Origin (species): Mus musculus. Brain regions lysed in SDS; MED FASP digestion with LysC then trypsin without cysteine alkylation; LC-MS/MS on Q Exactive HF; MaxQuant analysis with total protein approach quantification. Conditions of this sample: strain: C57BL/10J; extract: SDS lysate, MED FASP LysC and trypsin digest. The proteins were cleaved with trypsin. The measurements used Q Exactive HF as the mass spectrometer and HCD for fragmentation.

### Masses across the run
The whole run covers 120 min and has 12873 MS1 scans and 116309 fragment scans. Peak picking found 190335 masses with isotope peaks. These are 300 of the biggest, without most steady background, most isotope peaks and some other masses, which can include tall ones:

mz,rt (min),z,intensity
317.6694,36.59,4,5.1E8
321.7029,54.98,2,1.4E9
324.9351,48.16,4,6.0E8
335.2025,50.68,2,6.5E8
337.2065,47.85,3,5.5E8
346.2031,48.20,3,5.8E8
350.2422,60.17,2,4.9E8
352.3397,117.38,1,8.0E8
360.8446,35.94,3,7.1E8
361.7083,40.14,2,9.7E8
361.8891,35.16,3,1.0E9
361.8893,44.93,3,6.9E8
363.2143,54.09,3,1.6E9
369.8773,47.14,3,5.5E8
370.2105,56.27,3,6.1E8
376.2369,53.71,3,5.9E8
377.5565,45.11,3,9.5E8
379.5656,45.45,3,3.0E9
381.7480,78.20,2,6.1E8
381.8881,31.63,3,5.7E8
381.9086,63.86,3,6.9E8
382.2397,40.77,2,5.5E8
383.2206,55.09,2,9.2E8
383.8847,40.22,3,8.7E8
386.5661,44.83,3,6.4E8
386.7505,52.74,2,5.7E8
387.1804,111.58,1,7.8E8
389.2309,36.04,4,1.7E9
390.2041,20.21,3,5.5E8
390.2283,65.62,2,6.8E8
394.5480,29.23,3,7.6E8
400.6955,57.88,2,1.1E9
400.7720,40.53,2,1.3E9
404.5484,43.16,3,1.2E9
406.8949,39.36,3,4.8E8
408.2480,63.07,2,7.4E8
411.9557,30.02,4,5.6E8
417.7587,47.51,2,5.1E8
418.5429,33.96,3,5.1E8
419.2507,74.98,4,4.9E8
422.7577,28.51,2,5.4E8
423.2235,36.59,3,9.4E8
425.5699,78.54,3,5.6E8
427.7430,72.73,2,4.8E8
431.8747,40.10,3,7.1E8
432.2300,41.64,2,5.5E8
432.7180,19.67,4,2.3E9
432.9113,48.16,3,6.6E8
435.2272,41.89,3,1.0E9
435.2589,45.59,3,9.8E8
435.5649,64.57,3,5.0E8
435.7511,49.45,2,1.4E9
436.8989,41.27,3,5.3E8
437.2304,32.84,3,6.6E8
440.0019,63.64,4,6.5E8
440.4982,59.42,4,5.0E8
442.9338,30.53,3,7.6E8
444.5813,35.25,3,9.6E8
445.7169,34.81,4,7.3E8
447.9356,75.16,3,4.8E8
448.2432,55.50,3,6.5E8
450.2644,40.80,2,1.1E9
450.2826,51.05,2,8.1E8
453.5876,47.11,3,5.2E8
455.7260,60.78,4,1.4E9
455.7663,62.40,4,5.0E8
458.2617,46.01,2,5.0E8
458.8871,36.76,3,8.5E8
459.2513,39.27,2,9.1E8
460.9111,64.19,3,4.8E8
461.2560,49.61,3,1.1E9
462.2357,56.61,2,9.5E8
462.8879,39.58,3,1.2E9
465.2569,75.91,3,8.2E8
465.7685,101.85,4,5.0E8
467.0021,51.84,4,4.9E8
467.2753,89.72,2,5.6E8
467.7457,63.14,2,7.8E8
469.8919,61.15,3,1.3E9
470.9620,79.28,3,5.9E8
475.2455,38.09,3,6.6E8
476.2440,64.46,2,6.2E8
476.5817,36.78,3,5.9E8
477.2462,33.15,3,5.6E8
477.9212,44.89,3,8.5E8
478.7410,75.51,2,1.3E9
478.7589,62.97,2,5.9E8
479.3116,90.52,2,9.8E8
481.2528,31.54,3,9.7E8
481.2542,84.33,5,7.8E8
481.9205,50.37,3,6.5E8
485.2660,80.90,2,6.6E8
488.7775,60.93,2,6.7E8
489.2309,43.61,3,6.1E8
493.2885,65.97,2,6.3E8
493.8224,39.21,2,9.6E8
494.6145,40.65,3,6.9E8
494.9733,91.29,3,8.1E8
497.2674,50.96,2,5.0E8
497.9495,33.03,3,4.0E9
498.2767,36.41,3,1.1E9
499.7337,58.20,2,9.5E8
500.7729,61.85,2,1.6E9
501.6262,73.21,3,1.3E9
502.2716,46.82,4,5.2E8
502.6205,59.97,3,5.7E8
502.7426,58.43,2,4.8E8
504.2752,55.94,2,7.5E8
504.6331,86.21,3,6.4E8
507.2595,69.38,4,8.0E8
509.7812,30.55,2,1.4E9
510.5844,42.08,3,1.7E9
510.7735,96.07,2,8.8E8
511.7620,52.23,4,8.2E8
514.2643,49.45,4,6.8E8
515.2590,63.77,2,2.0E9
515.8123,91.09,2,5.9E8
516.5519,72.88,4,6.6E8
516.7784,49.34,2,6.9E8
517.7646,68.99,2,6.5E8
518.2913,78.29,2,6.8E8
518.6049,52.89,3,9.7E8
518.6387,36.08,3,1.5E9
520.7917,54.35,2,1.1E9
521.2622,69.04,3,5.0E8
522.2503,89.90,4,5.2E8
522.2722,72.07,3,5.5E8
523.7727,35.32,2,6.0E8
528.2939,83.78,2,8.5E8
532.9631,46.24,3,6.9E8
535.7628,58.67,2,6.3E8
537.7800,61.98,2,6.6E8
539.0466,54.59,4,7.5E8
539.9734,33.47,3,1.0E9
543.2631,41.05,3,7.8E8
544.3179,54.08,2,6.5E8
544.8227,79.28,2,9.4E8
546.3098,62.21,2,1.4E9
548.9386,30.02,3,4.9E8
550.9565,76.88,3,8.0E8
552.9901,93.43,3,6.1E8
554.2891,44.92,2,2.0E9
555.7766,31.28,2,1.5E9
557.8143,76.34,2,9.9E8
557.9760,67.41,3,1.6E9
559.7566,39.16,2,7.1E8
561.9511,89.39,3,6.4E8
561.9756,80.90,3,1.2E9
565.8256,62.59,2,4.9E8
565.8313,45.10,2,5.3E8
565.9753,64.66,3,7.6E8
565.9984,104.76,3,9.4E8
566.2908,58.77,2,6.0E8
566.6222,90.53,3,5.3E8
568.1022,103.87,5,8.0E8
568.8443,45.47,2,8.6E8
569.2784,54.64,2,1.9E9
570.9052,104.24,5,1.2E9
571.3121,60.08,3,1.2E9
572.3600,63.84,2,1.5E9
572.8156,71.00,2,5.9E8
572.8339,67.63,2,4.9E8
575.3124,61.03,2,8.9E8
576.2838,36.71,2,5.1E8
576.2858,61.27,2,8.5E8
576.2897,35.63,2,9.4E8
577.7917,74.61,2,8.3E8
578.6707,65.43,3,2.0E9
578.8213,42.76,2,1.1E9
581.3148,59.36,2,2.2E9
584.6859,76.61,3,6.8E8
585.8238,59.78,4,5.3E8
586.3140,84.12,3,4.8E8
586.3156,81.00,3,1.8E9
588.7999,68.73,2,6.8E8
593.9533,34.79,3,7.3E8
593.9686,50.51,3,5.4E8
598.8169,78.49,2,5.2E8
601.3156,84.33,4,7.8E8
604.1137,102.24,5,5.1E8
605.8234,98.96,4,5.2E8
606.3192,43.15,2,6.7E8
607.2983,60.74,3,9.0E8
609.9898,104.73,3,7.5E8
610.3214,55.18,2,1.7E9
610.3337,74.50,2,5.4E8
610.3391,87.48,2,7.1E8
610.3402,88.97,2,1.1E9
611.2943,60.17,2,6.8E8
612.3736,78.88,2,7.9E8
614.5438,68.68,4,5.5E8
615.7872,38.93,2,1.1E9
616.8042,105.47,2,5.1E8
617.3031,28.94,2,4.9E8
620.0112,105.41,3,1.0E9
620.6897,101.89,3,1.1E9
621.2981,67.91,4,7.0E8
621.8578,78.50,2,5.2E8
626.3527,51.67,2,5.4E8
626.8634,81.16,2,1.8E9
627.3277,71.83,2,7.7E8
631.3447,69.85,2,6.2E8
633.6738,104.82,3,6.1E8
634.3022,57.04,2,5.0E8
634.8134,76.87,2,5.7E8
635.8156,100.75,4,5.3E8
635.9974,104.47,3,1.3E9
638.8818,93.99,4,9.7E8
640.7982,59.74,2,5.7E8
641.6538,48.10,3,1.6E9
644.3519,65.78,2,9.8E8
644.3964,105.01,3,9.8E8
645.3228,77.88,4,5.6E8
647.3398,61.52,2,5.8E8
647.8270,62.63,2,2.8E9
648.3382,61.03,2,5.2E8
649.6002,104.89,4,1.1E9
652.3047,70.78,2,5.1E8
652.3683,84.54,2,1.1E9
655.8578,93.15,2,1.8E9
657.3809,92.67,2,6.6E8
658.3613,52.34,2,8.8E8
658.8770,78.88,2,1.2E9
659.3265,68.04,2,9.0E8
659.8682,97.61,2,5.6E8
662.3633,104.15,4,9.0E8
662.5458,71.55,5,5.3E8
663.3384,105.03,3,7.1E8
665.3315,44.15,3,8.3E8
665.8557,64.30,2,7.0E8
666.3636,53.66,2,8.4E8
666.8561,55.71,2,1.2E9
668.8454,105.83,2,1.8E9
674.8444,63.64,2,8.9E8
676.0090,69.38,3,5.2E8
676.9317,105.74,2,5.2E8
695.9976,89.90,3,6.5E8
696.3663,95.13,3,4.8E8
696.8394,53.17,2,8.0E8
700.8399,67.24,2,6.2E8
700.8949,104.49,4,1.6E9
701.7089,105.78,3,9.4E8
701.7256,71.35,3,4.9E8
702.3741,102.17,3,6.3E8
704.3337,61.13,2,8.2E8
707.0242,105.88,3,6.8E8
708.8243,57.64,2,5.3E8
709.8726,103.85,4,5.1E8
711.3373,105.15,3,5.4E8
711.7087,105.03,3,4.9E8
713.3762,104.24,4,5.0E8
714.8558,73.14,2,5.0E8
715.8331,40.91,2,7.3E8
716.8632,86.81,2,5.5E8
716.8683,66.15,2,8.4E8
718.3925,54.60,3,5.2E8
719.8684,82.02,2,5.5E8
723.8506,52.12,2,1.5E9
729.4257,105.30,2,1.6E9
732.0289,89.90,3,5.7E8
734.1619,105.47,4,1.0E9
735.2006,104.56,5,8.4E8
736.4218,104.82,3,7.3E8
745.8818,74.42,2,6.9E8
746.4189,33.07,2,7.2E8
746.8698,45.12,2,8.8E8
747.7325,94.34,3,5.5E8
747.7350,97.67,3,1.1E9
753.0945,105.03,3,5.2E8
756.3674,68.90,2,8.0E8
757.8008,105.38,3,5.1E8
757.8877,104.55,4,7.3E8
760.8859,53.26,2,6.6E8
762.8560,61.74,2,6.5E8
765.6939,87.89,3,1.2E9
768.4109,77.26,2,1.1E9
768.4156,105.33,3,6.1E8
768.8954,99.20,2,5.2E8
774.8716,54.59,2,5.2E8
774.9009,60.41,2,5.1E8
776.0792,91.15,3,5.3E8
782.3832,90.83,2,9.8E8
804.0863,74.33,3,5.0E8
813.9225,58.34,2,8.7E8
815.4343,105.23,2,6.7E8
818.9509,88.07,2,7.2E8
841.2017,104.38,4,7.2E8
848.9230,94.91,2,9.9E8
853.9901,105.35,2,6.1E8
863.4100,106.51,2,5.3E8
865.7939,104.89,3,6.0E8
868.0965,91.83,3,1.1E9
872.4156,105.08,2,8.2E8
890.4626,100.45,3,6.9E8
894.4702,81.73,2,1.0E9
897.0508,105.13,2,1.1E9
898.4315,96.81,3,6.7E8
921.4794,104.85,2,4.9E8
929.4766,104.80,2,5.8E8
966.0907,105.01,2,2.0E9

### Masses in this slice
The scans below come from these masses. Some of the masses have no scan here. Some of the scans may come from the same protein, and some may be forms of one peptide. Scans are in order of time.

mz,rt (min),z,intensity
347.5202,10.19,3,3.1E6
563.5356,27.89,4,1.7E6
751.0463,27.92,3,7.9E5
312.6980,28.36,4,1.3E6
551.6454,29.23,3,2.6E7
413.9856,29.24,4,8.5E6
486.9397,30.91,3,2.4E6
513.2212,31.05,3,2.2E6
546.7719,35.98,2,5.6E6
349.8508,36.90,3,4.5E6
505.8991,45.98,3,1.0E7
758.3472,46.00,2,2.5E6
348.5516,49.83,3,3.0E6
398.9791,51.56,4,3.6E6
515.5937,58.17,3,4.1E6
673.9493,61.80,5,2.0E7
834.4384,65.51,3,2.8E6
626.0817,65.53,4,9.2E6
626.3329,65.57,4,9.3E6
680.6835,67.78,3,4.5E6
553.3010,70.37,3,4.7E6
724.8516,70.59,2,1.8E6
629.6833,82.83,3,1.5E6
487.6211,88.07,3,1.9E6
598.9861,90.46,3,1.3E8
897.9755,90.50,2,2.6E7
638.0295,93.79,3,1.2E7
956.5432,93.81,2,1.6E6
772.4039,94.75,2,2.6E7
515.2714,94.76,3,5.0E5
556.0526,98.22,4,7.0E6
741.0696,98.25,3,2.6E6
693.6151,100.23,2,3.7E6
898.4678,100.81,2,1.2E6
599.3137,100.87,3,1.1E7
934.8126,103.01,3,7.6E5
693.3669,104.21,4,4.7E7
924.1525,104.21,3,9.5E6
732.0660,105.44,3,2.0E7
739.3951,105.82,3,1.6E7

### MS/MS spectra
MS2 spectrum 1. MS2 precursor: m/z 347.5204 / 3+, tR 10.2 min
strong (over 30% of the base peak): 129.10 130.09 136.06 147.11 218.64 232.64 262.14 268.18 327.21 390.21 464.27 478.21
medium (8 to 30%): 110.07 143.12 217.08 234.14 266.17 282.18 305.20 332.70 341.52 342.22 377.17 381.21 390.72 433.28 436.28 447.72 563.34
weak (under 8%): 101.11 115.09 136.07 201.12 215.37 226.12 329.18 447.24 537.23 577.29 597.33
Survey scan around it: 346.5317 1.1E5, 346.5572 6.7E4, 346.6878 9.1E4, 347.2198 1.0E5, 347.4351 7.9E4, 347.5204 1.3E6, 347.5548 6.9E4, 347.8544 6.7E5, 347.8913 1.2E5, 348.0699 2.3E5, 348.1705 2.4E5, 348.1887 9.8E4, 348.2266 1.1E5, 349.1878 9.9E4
Proposed peptide: GLRHVTDDK
Certainty: 0.99
What each peak is:
464.27,b4
129.10,y1-H2O
147.11,y1
262.14,y2
130.09,y1-NH3
478.21,y4
327.21,b3
390.21,b7^2
232.64,b4^2
143.12,a2
110.07,immonium H
447.72,b8^2
282.18,b5^2
332.70,b6^2
381.21,b7-H2O^2
377.17,y3
563.34,b5
341.52,precursor-H2O^3
436.28,a4
217.08,int. TD
577.29,y5
201.12,int. VT
101.11,immonium K
447.24,b4-NH3

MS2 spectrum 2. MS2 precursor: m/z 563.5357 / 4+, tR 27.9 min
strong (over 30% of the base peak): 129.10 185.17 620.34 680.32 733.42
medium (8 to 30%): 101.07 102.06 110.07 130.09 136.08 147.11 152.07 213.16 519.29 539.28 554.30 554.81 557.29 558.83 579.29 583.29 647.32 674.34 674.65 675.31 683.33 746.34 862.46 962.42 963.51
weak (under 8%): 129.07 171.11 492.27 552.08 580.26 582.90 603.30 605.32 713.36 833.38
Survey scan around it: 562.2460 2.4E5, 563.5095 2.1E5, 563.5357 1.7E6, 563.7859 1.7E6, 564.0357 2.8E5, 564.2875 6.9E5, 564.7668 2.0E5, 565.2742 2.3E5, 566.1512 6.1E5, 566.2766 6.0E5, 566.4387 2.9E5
Proposed peptide: LVSERNSTASENTEITSERK
Certainty: 0.99
What each peak is:
185.17,a2
620.34,y5
733.42,y6
680.32,y18^3
129.10,y1-H2O
102.06,immonium E
147.11,y1
213.16,b2
862.46,y7
130.09,y1-NH3
519.29,y4
963.51,y8
539.28,y9^2
647.32,y11^2
713.36,y19^3
603.30,y5-NH3

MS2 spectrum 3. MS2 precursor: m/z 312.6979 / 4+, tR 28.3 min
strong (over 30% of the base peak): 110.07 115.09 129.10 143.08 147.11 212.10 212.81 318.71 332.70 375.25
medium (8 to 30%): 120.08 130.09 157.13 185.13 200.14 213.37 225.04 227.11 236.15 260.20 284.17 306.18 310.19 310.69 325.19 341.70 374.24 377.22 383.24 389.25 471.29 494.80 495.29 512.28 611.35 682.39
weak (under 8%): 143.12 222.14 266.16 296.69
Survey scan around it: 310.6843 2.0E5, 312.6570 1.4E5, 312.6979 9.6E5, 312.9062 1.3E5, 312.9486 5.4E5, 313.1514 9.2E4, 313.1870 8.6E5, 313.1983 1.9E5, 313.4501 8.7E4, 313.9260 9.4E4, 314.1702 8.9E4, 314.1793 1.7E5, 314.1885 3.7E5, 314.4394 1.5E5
Proposed peptide: RLRTHLPNIK
Certainty: 0.99
What each peak is:
332.70,b5^2
110.07,immonium H
147.11,y1
129.10,y1-H2O
471.29,y4
389.25,b6^2
130.09,y1-NH3
494.80,b8^2
236.15,y4^2
260.20,y2
374.24,y3
325.19,int. LPN
222.14,b5^3

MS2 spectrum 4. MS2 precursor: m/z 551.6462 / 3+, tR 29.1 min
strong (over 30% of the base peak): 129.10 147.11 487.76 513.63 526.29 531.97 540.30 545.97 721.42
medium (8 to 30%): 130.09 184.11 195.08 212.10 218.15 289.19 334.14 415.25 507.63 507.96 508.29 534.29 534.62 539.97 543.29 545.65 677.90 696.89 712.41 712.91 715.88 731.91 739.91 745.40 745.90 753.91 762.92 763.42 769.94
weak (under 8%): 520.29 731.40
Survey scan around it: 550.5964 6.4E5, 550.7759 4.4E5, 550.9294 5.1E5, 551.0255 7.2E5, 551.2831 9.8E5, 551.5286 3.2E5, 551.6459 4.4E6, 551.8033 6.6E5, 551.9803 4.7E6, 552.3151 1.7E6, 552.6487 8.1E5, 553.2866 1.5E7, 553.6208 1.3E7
Proposed peptide: NPSLRAQGQIRSPTK
Certainty: 0.90
What each peak is:
513.63,y14^3
545.97,precursor-NH3^3
721.42,y13^2
147.11,y1
129.10,y1-H2O
130.09,y1-NH3
769.94,y14^2
677.90,y12^2
753.91,b14^2
415.25,y7^2
712.91,y13-NH3^2
745.90,b14-NH3^2 13C
745.40,b14-NH3^2
545.65,precursor-H2O^3
212.10,b2
712.41,y13-H2O^2
184.11,a2
195.08,b2-NH3

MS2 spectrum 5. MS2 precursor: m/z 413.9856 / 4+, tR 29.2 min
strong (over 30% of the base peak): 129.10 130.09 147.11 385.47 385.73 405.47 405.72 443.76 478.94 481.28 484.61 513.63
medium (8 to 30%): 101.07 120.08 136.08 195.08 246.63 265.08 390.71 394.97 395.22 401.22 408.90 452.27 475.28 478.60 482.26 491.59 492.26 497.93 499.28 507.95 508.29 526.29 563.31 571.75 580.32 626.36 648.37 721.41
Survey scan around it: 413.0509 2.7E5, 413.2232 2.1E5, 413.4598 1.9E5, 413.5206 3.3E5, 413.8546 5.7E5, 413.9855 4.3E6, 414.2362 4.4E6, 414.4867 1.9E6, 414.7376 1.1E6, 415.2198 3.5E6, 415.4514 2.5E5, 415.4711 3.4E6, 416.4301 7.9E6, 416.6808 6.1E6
The same neutral mass as scan 4, in a different charge state and at about the same time. Shared peaks include scan 4's y1, y13^2 and y14^3.
Proposed peptide: NPSLRAQGQIRSPTK
Certainty: 0.90
What each peak is:
129.10,y1-H2O
481.28,y13^3
130.09,y1-NH3
147.11,y1
443.76,y8^2
385.47,y14^4
513.63,y14^3
385.73,y14^4 13C
721.41,y13^2
452.27,y12^3
499.28,y9-NH3^2
195.08,b2-NH3
101.07,immonium Q

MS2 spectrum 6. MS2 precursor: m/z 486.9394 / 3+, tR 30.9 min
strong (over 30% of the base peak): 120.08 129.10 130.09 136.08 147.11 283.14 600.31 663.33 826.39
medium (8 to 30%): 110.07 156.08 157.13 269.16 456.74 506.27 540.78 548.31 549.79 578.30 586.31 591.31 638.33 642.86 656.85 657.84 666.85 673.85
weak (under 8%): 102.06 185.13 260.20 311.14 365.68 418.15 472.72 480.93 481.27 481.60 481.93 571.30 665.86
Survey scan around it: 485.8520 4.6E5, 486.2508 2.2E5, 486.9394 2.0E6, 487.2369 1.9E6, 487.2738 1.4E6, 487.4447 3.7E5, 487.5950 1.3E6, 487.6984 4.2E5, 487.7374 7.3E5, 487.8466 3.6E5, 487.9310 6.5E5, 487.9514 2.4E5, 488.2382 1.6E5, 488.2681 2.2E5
Proposed peptide: RRNIENEVSTLK
Certainty: 0.90
What each peak is:
147.11,y1
129.10,y1-H2O
130.09,y1-NH3
600.31,b10^2
591.31,b10-H2O^2
456.74,b7^2
549.79,b9^2
656.85,b11^2
540.78,b9-H2O^2
506.27,b8^2
481.27,precursor-H2O^3 13C
480.93,precursor-H2O^3
260.20,y2
102.06,immonium E

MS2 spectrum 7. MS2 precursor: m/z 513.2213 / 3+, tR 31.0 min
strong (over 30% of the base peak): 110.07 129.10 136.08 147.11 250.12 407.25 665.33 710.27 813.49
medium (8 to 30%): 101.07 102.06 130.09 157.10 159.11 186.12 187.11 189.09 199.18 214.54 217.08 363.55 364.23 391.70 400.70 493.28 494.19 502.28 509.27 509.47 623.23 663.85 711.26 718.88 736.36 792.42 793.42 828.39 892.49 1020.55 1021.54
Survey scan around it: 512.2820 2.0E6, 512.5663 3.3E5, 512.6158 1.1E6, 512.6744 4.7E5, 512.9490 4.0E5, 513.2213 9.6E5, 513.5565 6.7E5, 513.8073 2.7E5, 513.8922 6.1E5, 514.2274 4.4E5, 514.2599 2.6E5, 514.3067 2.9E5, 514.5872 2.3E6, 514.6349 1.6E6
Proposed peptide: IIHEDGYSEDECK
Certainty: 0.99
What each peak is:
136.08,immonium Y
710.27,y6
129.10,y1-H2O
110.07,immonium H
665.33,b6
250.12,y2
147.11,y1
494.19,y4
102.06,immonium E
130.09,y1-NH3
623.23,y5
364.23,b3
217.08,int. SE
189.09,int. SE-CO
199.18,a2
493.28,b4
828.39,b7

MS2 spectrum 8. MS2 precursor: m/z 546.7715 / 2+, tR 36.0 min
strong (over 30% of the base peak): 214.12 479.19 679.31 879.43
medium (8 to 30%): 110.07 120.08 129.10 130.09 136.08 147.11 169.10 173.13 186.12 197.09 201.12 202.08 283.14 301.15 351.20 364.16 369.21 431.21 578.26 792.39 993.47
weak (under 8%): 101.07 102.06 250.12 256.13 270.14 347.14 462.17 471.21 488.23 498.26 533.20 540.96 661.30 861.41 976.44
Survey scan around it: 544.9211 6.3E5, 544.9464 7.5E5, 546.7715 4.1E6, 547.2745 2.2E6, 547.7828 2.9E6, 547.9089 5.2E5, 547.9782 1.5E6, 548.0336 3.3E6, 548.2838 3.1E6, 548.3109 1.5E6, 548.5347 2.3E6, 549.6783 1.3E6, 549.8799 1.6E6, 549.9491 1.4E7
Proposed peptide: VNSITVDNCK
Certainty: 0.99
What each peak is:
679.31,y6
879.43,y8
214.12,b2
479.19,y4
283.14,b3-H2O
578.26,y5
301.15,b3
129.10,y1-H2O
792.39,y7
993.47,y9
364.16,y3
197.09,b2-NH3
147.11,y1
173.13,int. SI-CO
130.09,y1-NH3
431.21,y8-H2O^2
186.12,a2
201.12,int. SI
202.08,int. NS
976.44,y9-NH3
861.41,y8-H2O
250.12,y2
488.23,y9-H2O^2
498.26,b5-NH3
462.17,y4-NH3
347.14,y3-NH3
661.30,y6-H2O

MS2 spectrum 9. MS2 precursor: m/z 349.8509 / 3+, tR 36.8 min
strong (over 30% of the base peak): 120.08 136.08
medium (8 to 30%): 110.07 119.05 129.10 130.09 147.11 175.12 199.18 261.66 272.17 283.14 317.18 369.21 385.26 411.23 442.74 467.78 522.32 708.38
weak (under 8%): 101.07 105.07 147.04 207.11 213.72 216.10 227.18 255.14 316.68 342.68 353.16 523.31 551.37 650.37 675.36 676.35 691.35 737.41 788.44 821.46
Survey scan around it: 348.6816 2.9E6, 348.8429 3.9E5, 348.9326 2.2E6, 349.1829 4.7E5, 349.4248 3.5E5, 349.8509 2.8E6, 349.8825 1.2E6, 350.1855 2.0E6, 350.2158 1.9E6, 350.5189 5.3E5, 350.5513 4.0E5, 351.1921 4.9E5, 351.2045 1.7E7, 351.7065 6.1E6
Proposed peptide: YFSQHLPR
Certainty: 0.99
What each peak is:
136.08,immonium Y
120.08,immonium F
272.17,y2
522.32,y4
261.66,y4^2
369.21,y6^2
110.07,immonium H
385.26,y3
442.74,y7^2
175.12,y1
283.14,a2
317.18,y5-NH3^2
650.37,y5
101.07,immonium Q
737.41,y6
255.14,y2-NH3
216.10,int. SQ
353.16,int. SQH

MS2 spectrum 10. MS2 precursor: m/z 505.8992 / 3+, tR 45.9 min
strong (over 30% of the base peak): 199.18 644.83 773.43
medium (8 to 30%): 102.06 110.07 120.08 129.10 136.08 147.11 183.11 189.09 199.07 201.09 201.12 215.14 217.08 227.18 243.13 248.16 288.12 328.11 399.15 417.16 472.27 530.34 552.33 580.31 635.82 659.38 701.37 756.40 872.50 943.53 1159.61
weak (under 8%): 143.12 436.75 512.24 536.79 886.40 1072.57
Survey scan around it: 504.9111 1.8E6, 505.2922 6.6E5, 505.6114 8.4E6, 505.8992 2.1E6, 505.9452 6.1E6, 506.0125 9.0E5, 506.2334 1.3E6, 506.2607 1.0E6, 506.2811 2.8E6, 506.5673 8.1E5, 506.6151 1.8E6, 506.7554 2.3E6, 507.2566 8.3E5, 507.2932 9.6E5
Proposed peptide: EVYTHFTCATDTK
Certainty: 0.90
What each peak is:
102.06,a1
136.08,immonium Y
147.11,y1
129.10,y1-H2O
248.16,y2
110.07,immonium H
120.08,immonium F
201.12,a2
512.24,y9^2
886.40,y8
Looks chimeric with: LLESEAVNENLRK/3 at m/z 505.61, with b2 227.18, y4 530.34, y5 659.38, y6 773.43, y7 872.50, y8 943.53, y9 1072.57

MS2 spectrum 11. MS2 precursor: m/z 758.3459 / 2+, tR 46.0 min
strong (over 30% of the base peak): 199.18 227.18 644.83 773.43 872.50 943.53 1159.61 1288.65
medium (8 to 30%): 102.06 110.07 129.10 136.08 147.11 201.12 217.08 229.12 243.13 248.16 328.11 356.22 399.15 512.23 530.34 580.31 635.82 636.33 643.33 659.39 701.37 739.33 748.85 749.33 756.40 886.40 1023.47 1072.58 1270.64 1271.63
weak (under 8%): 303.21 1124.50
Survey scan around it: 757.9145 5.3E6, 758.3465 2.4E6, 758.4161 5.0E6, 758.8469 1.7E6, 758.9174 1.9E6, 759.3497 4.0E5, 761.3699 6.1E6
Same neutral mass as scan 10, at another charge and at about the same time. Shared peaks include scan 10's y1, y2, y8 and y9^2.
Proposed peptide: EVYTHFTCATDTK
Certainty: 0.99
What each peak is:
749.33,precursor-H2O^2
248.16,y2
886.40,y8
147.11,y1
512.23,y9^2
201.12,a2
129.10,y1-H2O
1023.47,y9
136.08,immonium Y
110.07,immonium H
739.33,y7
229.12,b2
102.06,a1
1124.50,y10
Looks chimeric with: LLESEAVNENLRK/2 at m/z 757.91, with b2 227.18, y2 303.21, b3 356.22, y4 530.34, b6 643.33, y5 659.39, y6 773.43, y7 872.50, y8 943.53, y9 1072.58, y10 1159.61, y11 1288.65

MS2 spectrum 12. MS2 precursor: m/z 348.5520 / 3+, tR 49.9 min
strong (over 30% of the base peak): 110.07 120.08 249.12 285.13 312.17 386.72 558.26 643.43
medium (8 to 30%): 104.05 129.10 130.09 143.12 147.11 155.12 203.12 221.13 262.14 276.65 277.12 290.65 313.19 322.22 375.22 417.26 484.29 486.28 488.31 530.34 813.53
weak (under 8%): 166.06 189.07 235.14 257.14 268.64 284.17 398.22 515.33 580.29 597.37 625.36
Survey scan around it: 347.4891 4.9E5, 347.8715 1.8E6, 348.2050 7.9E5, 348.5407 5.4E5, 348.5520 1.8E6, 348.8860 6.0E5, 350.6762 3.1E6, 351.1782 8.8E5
Proposed peptide: VMGILINRK
Certainty: 0.99
What each peak is:
643.43,y5
147.11,y1
530.34,y4
130.09,y1-NH3
129.10,y1-H2O
203.12,a2
417.26,y3
322.22,y5^2
104.05,immonium M
813.53,y7

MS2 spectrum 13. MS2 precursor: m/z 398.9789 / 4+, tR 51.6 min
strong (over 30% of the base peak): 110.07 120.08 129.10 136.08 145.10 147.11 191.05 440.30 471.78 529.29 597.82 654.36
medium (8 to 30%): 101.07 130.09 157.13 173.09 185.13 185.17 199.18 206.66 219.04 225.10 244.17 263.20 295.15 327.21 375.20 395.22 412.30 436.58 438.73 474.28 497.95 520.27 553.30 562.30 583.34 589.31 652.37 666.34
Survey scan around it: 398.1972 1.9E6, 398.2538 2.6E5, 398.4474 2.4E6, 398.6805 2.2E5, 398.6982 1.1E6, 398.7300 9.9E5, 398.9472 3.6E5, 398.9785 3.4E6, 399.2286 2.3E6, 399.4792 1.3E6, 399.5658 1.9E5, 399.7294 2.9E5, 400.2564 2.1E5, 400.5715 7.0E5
Proposed peptide: LRGLIYSHVTAAYK picked at isotope +1
Certainty: 0.99
What each peak is:
110.07,immonium H
129.10,y1-H2O
440.30,b4
136.08,immonium Y
147.11,y1
412.30,a4
395.22,y7^2
130.09,y1-NH3
520.27,y9^2
553.30,y5
652.37,y6
438.73,y8^2
327.21,b3

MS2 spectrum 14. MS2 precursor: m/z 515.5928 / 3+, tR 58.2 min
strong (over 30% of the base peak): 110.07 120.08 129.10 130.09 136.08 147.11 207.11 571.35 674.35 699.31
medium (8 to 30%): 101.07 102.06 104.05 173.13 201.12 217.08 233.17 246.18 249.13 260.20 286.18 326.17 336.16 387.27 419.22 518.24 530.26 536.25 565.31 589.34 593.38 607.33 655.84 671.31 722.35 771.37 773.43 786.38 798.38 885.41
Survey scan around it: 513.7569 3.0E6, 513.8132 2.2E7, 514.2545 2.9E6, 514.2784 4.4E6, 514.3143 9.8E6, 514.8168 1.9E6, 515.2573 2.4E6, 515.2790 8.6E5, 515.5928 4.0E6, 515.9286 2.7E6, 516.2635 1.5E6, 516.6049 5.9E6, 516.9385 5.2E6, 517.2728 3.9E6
Proposed peptide: GDIAHIYDIQTGNK
Certainty: 0.70
What each peak is:
136.08,immonium Y
147.11,y1
129.10,y1-H2O
110.07,immonium H
130.09,y1-NH3
101.07,immonium Q
419.22,y4
885.41,b8
607.33,b6
530.26,y5-NH3

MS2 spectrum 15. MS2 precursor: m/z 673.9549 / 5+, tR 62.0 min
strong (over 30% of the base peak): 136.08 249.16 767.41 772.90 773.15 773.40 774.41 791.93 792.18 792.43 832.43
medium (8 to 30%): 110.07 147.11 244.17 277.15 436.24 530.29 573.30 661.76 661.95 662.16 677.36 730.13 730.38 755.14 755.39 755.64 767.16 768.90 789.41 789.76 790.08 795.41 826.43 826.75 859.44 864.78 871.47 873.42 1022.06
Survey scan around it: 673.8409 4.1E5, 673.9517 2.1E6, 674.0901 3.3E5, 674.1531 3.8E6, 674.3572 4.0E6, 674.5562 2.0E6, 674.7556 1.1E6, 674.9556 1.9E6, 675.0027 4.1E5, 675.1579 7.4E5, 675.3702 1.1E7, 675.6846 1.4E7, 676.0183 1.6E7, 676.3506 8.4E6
Proposed peptide: VLSVPRRNSVHGDGDQLVIHGEEPPFTNAPK
Certainty: 0.90
What each peak is:
832.43,b23^3
774.41,y7
859.44,b16^2
436.24,y8^2
795.41,b15^2
530.29,y5
789.41,b22^3
677.36,y6
244.17,y2
110.07,immonium H
871.47,y8
864.78,b24^3
573.30,b16^3
147.11,y1
1022.06,b19^2

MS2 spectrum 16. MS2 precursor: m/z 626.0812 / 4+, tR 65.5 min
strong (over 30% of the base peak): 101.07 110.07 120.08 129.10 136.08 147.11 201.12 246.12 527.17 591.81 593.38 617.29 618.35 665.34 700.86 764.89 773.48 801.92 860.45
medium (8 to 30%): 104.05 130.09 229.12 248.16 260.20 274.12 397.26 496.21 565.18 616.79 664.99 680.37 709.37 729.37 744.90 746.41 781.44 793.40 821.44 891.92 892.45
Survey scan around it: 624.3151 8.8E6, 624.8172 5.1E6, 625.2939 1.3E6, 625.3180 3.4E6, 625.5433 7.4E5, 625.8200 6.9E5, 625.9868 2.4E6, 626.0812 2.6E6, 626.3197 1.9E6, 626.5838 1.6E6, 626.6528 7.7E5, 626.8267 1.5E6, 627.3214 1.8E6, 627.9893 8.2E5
Proposed peptide: KEEPSPSRSALFAQLNQGEAITK
Certainty: 0.90
What each peak is:
665.34,b12^2
764.89,b14^2
700.86,b13^2
120.08,immonium F
591.81,b11^2
129.10,y1-H2O
147.11,y1
618.35,y6
860.45,y8
101.07,immonium Q
248.16,y2
130.09,y1-NH3
746.41,y7
729.37,y7-NH3
821.44,b15^2

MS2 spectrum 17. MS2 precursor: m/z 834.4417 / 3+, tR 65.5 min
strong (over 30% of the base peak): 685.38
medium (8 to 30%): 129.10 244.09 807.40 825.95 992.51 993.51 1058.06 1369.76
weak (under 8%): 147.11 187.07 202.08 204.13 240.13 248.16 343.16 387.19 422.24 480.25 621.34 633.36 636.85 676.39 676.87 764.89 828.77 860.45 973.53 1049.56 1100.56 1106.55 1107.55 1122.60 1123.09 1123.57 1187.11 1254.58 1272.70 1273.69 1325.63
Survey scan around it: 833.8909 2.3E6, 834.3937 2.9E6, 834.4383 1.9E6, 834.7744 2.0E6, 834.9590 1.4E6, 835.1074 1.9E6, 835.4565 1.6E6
Same neutral mass as scan 16, in a different charge state and at about the same time. Recurring here: that scan's b14^2, y1, y2 and y8.
Proposed peptide: KEEPSPSRSALFAQLNQGEAITK
Certainty: 0.90
What each peak is:
1058.06,y20^2
129.10,y1-H2O
147.11,y1
860.45,y8
828.77,precursor-NH3^3
248.16,y2
764.89,b14^2
1187.11,y22^2
973.53,y9
240.13,b2-H2O
387.19,b3

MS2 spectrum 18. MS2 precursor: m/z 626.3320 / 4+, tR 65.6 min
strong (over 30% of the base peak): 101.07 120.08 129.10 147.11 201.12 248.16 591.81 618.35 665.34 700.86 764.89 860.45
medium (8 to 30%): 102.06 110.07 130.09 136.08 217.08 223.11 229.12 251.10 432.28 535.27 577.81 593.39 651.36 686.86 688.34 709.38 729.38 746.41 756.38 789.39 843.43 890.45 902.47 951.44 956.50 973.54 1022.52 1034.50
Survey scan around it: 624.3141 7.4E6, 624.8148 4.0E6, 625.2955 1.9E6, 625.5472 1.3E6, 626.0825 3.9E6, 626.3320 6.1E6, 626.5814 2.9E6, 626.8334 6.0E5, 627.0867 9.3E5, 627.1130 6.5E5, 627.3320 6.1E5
Proposed peptide: KEEPSPSRSALFAQLNQGEAITK picked at isotope +1
Certainty: 0.99
What each peak is:
665.34,b12^2
764.89,b14^2
120.08,immonium F
700.86,b13^2
591.81,b11^2
618.35,y6
129.10,y1-H2O
860.45,y8
101.07,immonium Q
147.11,y1
248.16,y2
729.38,y7-NH3
843.43,y8-NH3
746.41,y7
756.38,b14-NH3^2
130.09,y1-NH3
973.54,y9
432.28,y4
956.50,y9-NH3
102.06,immonium E
577.81,y11-H2O^2
535.27,b10^2

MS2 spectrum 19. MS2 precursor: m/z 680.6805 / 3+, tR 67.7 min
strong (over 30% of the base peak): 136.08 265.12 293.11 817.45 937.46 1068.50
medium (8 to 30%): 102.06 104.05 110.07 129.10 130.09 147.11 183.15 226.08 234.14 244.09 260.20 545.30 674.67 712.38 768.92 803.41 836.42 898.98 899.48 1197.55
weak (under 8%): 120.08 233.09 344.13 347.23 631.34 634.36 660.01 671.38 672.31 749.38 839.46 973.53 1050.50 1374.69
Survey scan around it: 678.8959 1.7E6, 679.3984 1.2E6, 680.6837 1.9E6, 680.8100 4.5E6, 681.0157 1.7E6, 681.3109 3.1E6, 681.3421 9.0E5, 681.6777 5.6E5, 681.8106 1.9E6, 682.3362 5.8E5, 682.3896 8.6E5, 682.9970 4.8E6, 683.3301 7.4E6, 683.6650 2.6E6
Proposed peptide: ENYPLYIRSTPTESELK
Certainty: 0.90
What each peak is:
136.08,immonium Y
817.45,y14^2
147.11,y1
244.09,b2
712.38,y12^2
129.10,y1-H2O
226.08,b2-H2O
768.92,y13^2
899.48,y15^2 13C
260.20,y2
130.09,y1-NH3
803.41,y7
898.98,y15^2
674.67,precursor-H2O^3
102.06,a1
545.30,y14^3
Looks chimeric with: YEMTSDTWLSK/2 at m/z 680.81, with y2 234.14, b2 293.11, y3 347.23, y5 634.36, y6 749.38, y7 836.42, y8 937.46, y9 1068.50, y10 1197.55

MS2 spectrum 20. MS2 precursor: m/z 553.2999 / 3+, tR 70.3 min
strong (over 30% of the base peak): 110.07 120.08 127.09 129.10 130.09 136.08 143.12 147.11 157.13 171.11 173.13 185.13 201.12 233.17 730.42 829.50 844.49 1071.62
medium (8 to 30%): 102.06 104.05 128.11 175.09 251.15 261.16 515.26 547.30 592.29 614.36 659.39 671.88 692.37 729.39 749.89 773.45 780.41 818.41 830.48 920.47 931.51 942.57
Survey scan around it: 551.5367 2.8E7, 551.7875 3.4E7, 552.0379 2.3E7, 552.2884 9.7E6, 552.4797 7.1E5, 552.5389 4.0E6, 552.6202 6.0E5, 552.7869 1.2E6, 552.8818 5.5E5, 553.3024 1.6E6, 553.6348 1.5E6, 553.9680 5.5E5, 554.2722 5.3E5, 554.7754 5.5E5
Proposed peptide: VTDDGVELVAENLRK
Certainty: 0.99
What each peak is:
730.42,y6
129.10,y1-H2O
147.11,y1
173.13,a2
829.50,y7
1071.62,y9
201.12,b2
130.09,y1-NH3
729.39,y13^2
102.06,immonium E
614.36,y11^2
942.57,y8
671.88,y12^2
659.39,y5
547.30,precursor-H2O^3

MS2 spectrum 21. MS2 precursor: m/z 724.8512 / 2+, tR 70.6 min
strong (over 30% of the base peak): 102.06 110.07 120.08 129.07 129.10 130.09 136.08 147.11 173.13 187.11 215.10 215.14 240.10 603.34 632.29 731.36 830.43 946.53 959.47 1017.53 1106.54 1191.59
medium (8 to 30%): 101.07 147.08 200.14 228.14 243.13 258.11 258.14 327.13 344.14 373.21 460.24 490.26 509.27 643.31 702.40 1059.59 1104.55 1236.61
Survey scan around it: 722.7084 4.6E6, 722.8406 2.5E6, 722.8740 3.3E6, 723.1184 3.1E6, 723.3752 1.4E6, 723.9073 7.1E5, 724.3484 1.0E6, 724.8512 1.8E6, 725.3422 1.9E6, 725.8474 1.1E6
Proposed peptide: EQSSPSMVLDIDK
Certainty: 0.99
What each peak is:
1017.53,y9
240.10,b2-H2O
147.11,y1
129.10,y1-H2O
1191.59,y11
102.06,a1
603.34,y5
130.09,y1-NH3
643.31,int. PSMVLD
509.27,y9^2
702.40,y6
101.07,immonium Q
258.11,b2
490.26,y4
327.13,b3-H2O
1104.55,y10
Looks chimeric with: DVEFEVVGDSPEK/2 at m/z 725.34, with b2 215.10, b3 344.14, y3 373.21, y4 460.24, y6 632.29, y7 731.36, y8 830.43, y9 959.47, y10 1106.54

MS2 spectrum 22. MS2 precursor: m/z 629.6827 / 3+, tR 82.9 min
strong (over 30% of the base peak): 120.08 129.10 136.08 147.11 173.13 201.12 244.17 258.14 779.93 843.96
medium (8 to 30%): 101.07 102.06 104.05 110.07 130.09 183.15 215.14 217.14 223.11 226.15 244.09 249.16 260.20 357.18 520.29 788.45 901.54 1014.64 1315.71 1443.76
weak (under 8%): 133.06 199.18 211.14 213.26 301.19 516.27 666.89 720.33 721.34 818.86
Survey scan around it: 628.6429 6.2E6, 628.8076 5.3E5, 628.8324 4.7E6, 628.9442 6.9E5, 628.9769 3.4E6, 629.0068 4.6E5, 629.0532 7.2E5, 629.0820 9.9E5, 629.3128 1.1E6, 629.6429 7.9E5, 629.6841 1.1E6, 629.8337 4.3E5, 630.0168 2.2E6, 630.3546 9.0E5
Proposed peptide: SLGAPETLQRVSGISFPK
Certainty: 0.90
What each peak is:
173.13,a2
779.93,y14^2
843.96,y16^2
244.17,y2
258.14,b3
201.12,b2
120.08,immonium F
129.10,y1-H2O
147.11,y1
130.09,y1-NH3
101.07,immonium Q
215.14,int. TL
226.15,y2-H2O
102.06,immonium E
666.89,y12^2

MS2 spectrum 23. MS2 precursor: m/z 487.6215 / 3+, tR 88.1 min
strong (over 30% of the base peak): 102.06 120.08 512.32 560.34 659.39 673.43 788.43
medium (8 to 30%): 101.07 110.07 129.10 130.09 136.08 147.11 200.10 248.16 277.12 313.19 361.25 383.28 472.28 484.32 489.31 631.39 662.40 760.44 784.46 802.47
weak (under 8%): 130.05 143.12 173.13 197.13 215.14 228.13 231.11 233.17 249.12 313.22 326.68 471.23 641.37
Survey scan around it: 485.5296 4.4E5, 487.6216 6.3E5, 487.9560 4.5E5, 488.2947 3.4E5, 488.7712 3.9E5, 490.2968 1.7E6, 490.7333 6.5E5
Proposed peptide: RLLEFELAQLTK
Certainty: 0.99
What each peak is:
120.08,immonium F
512.32,b4
788.43,b6
102.06,immonium E
560.34,y5
659.39,b5
673.43,y6
129.10,y1-H2O
147.11,y1
130.09,y1-NH3
383.28,b3
248.16,y2
200.10,int. AQ
361.25,y3
101.07,immonium Q
760.44,a6
472.28,y4-NH3
802.47,y7
631.39,a5
277.12,int. EF
484.32,a4
784.46,y7-H2O
313.19,int. LAQ
489.31,y4
197.13,int. LT-H2O
249.12,int. EF-CO
215.14,int. LT

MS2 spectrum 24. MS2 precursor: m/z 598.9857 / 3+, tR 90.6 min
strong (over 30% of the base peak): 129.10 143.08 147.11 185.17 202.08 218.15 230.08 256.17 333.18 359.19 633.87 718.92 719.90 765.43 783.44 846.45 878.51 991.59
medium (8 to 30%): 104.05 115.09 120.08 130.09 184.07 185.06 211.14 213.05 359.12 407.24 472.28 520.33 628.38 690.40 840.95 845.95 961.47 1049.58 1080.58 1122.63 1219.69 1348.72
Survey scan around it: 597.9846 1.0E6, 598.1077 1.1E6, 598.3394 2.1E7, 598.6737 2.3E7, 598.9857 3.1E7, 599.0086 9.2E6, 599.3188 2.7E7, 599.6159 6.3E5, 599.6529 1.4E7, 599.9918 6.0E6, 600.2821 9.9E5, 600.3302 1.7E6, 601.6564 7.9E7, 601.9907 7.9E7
Proposed peptide: NDEGIAYRGLFIIDAK
Certainty: 0.99
What each peak is:
218.15,y2
633.87,y11^2
718.92,y13^2
147.11,y1
230.08,b2
129.10,y1-H2O
783.44,y14^2
202.08,a2
333.18,y3
130.09,y1-NH3
690.40,y12^2
213.05,b2-NH3
840.95,y15^2
120.08,immonium F
359.12,b3
Looks chimeric with: AALVGGTTMIIGHVLPDK/3 at m/z 598.34, with b2 143.08, b3 256.17, y3 359.19, y4 472.28, y7 765.43, y8 878.51, y9 991.59, y10 1122.63

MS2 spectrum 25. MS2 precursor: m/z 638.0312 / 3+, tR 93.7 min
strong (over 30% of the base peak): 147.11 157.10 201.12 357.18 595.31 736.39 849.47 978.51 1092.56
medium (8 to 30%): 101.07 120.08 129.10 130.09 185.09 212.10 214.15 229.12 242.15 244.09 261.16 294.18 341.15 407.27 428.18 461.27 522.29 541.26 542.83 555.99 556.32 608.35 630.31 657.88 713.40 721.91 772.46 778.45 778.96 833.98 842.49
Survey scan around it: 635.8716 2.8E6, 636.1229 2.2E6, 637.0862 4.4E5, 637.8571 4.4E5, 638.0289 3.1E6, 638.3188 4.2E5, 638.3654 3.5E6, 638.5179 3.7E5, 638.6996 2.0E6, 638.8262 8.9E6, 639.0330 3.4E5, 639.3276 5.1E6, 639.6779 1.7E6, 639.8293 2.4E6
Proposed peptide: DIQIQVMGRVPTISINK
Certainty: 0.99
What each peak is:
201.12,a2
147.11,y1
357.18,b3
129.10,y1-H2O
101.07,immonium Q
229.12,b2
721.91,y13^2
778.96,y14^2 13C
778.45,y14^2
261.16,y2
842.49,y15^2
657.88,y12^2
772.46,y7
130.09,y1-NH3
608.35,y11^2
833.98,y15-NH3^2
242.15,int. IQ
713.40,y13-NH3^2
542.83,y10^2
461.27,y4
214.15,int. IQ-CO
Looks chimeric with: SPNELVDDLFK/2 at m/z 638.83, with b2 185.09, y2 294.18, y3 407.27, b4 428.18, y4 522.29, b5 541.26, y6 736.39, y7 849.47, y8 978.51, y9 1092.56

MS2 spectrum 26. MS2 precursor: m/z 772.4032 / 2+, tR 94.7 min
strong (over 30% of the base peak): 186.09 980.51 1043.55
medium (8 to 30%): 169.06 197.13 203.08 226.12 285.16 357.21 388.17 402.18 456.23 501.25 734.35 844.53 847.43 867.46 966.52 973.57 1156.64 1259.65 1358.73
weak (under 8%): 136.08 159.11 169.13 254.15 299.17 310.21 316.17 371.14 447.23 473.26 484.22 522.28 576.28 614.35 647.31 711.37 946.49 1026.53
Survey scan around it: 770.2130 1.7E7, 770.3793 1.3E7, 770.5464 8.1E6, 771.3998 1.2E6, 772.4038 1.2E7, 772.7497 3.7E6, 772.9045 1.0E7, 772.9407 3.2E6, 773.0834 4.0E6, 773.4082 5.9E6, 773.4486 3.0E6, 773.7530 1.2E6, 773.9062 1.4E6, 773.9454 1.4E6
Proposed peptide: GQVCLPVISAENWK
Certainty: 0.99
What each peak is:
1043.55,y9
186.09,b2
1259.65,y11
734.35,y6
388.17,b4
847.43,y7
285.16,b3
169.06,b2-NH3
203.08,int. VC
501.25,b5
1358.73,y12
1156.64,y10
197.13,int. PV
447.23,y3
522.28,y9^2
647.31,y5
169.13,int. PV-CO
1026.53,y9-NH3
473.26,a5
484.22,b5-NH3
316.17,int. VCL
371.14,b4-NH3
576.28,y4
946.49,y8
310.21,int. LPV

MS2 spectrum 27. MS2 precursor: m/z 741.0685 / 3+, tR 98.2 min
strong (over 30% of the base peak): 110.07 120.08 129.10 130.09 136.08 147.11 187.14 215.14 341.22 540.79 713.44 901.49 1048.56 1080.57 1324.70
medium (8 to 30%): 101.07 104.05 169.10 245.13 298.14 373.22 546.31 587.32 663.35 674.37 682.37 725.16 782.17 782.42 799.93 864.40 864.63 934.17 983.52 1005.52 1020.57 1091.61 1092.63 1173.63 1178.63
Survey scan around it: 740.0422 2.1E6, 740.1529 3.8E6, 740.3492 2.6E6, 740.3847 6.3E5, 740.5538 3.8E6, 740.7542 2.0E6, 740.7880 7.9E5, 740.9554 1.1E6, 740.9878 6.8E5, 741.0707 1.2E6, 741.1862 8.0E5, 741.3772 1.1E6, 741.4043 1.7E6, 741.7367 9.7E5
Proposed peptide: GAFRIEINFPAEYPFKPPK
Certainty: 0.90
What each peak is:
120.08,immonium F
901.49,b8
341.22,y3
147.11,y1
129.10,y1-H2O
1048.56,b9
136.08,immonium Y
713.44,y6
130.09,y1-NH3
1020.57,a9
101.07,a2
298.14,int. PAE
1173.63,y10
373.22,int. PFK
169.10,int. PA
245.13,int. FP
587.32,y10^2

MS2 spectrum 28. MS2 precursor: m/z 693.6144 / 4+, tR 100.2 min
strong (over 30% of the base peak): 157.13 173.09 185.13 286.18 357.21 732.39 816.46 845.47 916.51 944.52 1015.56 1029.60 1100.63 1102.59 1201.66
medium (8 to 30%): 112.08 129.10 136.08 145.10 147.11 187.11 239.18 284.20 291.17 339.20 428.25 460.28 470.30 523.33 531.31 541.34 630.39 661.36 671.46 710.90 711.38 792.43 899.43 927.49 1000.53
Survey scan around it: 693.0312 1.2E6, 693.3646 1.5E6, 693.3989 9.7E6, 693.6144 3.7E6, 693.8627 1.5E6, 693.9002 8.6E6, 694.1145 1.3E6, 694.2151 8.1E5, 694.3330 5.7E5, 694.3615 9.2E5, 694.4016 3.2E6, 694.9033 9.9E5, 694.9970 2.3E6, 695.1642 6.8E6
Proposed peptide: no reliable match

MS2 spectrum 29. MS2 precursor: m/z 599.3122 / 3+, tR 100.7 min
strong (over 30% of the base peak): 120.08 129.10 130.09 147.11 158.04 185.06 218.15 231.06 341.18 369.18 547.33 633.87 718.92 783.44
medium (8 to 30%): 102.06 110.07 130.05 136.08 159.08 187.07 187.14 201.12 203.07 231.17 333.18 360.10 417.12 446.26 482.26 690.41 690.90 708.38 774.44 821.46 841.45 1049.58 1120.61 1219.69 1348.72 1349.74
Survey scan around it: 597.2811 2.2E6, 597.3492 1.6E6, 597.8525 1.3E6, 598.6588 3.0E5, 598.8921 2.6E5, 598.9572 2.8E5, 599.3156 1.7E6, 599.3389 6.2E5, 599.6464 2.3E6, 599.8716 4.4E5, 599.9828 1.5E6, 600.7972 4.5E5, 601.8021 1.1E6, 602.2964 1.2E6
Relative to scan 24, the neutral mass is about 0.98 Da heavier. The peaks in common include scan 24's y1, y2, y3, y11^2, y12^2, y13^2 and y14^2. Moved by the same mass: that scan's b2 to 231.06, b3 to 360.10.
Proposed peptide: N[Deamidated]DEGIAYRGLFIIDAK
Certainty: 0.95
What each peak is:
218.15,y2
718.92,y13^2
231.06,b2
120.08,immonium F
147.11,y1
129.10,y1-H2O
633.87,y11^2
783.44,y14^2
130.09,y1-NH3
333.18,y3
203.07,a2
136.08,immonium Y
102.06,immonium E
446.26,y4
690.41,y12^2
187.07,int. EG
417.12,b4
159.08,int. EG-CO
774.44,y14-H2O^2
360.10,b3
201.12,y2-NH3

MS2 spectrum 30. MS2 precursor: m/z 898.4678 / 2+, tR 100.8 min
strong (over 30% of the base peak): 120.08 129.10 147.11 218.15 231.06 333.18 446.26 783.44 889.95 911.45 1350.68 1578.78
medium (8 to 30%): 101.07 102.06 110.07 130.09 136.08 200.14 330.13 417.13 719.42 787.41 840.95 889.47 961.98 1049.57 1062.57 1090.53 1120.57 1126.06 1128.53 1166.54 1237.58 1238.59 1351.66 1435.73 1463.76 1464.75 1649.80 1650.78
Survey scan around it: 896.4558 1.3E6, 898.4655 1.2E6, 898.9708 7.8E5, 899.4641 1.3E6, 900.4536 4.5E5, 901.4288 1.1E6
Same neutral mass as scan 29, in a different charge state and at about the same time. Recurring here: scan 29's b2, b4, y1, y2, y3, y4 and y14^2.
Proposed peptide: N[Deamidated]DEGIAYRGLFIIDAK
Certainty: 0.99
What each peak is:
218.15,y2
147.11,y1
129.10,y1-H2O
1578.78,b14
446.26,y4
333.18,y3
120.08,immonium F
889.95,precursor-NH3^2
783.44,y14^2
1350.68,b12
231.06,b2
130.09,y1-NH3
1237.58,b11
1463.76,b13
136.08,immonium Y
840.95,y15^2
417.13,b4
1649.80,b15
102.06,immonium E
200.14,y2-H2O

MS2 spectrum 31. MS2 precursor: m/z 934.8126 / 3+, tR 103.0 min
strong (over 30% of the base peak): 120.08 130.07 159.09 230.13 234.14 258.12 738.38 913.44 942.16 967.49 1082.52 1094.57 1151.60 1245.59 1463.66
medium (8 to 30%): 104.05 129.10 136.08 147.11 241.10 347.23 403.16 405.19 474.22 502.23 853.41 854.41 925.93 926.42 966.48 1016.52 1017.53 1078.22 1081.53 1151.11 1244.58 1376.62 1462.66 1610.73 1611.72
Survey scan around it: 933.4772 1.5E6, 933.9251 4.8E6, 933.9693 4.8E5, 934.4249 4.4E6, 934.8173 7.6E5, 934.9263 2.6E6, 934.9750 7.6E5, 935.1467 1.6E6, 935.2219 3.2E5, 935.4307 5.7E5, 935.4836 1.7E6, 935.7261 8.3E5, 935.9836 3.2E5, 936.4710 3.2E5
Proposed peptide: LGCEVLGVSVDSQFTHLAW[Dioxidation]INTPRK
Certainty: 0.35
What each peak is:
159.09,immonium W
1094.57,y19^2
120.08,immonium F
1016.52,y17^2
129.10,y1-H2O
147.11,y1
1151.11,y20^2
1017.53,y8
502.23,b5
403.16,b4

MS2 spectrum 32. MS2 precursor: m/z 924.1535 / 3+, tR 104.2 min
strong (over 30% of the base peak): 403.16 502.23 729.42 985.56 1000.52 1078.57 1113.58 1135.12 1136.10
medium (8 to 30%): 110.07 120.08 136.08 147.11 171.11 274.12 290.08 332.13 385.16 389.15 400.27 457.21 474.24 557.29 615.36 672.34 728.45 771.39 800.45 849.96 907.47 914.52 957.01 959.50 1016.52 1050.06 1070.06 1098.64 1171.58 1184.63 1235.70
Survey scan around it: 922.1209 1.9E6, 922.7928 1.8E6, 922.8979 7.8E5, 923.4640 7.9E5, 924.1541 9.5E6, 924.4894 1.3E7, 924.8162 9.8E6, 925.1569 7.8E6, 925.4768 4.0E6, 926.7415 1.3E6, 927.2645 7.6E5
Proposed peptide: LGCEVLGVSVDSQFTHLAWINTPRK
Certainty: 0.99
What each peak is:
1078.57,y19^2
1000.52,y17^2
1135.12,y20^2
502.23,b5
403.16,b4
985.56,y8
474.24,a5
389.15,int. GCEV
914.52,y7
849.96,y14^2
1050.06,y18^2
290.08,int. GCE
615.36,y5
171.11,b2
1184.63,y21^2
1098.64,y9
274.12,b3
728.45,y6
1070.06,y19-NH3^2
120.08,immonium F
907.47,y15^2
1235.70,y10
400.27,y3
957.01,y16^2
110.07,immonium H
332.13,int. CEV
147.11,y1
385.16,b4-H2O
672.34,b7
Looks chimeric with: GDGPYSLVAVINSAQDAPSEAPTEVGVK/3 at m/z 924.47, with y7 729.42, y8 800.45, y10 1016.52, y11 1113.58

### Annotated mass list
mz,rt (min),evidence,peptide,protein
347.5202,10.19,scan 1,GLRHVTDDK,Cap2
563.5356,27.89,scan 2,LVSERNSTASENTEITSERK,Rsf1
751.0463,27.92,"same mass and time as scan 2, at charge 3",LVSERNSTASENTEITSERK,Rsf1
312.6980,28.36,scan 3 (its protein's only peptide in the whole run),RLRTHLPNIK,Fbxl20 (rests on one peptide)
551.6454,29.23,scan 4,NPSLRAQGQIRSPTK,Cap2
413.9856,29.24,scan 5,NPSLRAQGQIRSPTK,Cap2
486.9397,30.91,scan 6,RRNIENEVSTLK,Rock1
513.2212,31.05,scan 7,IIHEDGYSEDECK,Gnai3
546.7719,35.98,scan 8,VNSITVDNCK,Cap2
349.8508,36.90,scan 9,YFSQHLPR,Fbxl16
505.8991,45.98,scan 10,EVYTHFTCATDTK,Gnai3
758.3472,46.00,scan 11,EVYTHFTCATDTK,Gnai3
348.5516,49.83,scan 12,VMGILINRK,Ppp6r1
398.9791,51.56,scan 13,LRGLIYSHVTAAYK picked at isotope +1,Cygb
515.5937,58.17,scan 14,GDIAHIYDIQTGNK (uncertain),"Dcaf1, if the peptide is right"
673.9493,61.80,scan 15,VLSVPRRNSVHGDGDQLVIHGEEPPFTNAPK,F3
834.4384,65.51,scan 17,KEEPSPSRSALFAQLNQGEAITK,Cap2
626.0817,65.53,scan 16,KEEPSPSRSALFAQLNQGEAITK,Cap2
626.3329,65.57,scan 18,KEEPSPSRSALFAQLNQGEAITK picked at isotope +1,Cap2
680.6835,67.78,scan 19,ENYPLYIRSTPTESELK,Trappc2l
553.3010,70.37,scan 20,VTDDGVELVAENLRK,Fbxl16
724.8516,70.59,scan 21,EQSSPSMVLDIDK,Rock1
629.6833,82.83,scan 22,SLGAPETLQRVSGISFPK,Tars2
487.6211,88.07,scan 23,RLLEFELAQLTK,Rock1
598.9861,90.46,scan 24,NDEGIAYRGLFIIDAK,Prdx2
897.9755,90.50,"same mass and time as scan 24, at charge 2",NDEGIAYRGLFIIDAK,Prdx2
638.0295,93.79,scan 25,DIQIQVMGRVPTISINK,Cap2
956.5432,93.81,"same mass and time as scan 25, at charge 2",DIQIQVMGRVPTISINK,Cap2
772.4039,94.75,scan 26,GQVCLPVISAENWK,Ube2l3
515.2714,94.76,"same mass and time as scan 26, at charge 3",GQVCLPVISAENWK,Ube2l3
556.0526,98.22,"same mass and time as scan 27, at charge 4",GAFRIEINFPAEYPFKPPK,Ube2l3
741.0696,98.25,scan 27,GAFRIEINFPAEYPFKPPK,Ube2l3
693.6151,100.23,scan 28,unlabelled,-
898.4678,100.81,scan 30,N[Deamidated]DEGIAYRGLFIIDAK,Prdx2
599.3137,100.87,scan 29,N[Deamidated]DEGIAYRGLFIIDAK,Prdx2
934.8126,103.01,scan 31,LGCEVLGVSVDSQFTHLAW[Dioxidation]INTPRK (only a guess),"Prdx2, if the peptide is right"
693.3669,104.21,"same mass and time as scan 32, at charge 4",LGCEVLGVSVDSQFTHLAWINTPRK,Prdx2
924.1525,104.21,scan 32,LGCEVLGVSVDSQFTHLAWINTPRK,Prdx2
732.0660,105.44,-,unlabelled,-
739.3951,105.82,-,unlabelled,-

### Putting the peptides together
- Scans 1, 4, 5, 8, 16, 17, 18 and 25: 5 peptides of Adenylyl cyclase-associated protein 2 (Cap2, Q9CYT6). These scans cover residues 253-284, 289-303, 369-378 and 398-414 of its 476 residues.
- Scans 6, 21 and 23: 3 peptides of Rho-associated protein kinase 1 (Rock1, P70335). These scans cover residues 509-520, 819-830 and 1160-1172 of its 1354 residues.
- Scans 7, 10 and 11: 2 peptides of Guanine nucleotide-binding protein G(i) subunit alpha-3 (Gnai3, Q9DC51). These scans cover residues 55-67 and 318-330 of its 354 residues.
- Scans 9 and 20: 2 peptides of F-box/LRR-repeat protein 16 (Fbxl16, A2RT62). These scans cover residues 333-347 and 467-474 of its 479 residues.
- Scans 24, 29, 30 and 32: 2 peptides of Peroxiredoxin-2 (Prdx2, Q61171). These scans cover residues 68-92 and 120-135 of its 198 residues. Scan 31 may belong here too.
- Scans 26 and 27: 2 peptides of Ubiquitin-conjugating enzyme E2 L3 (Ube2l3, P68037). These scans cover residues 49-67 and 83-96 of its 154 residues.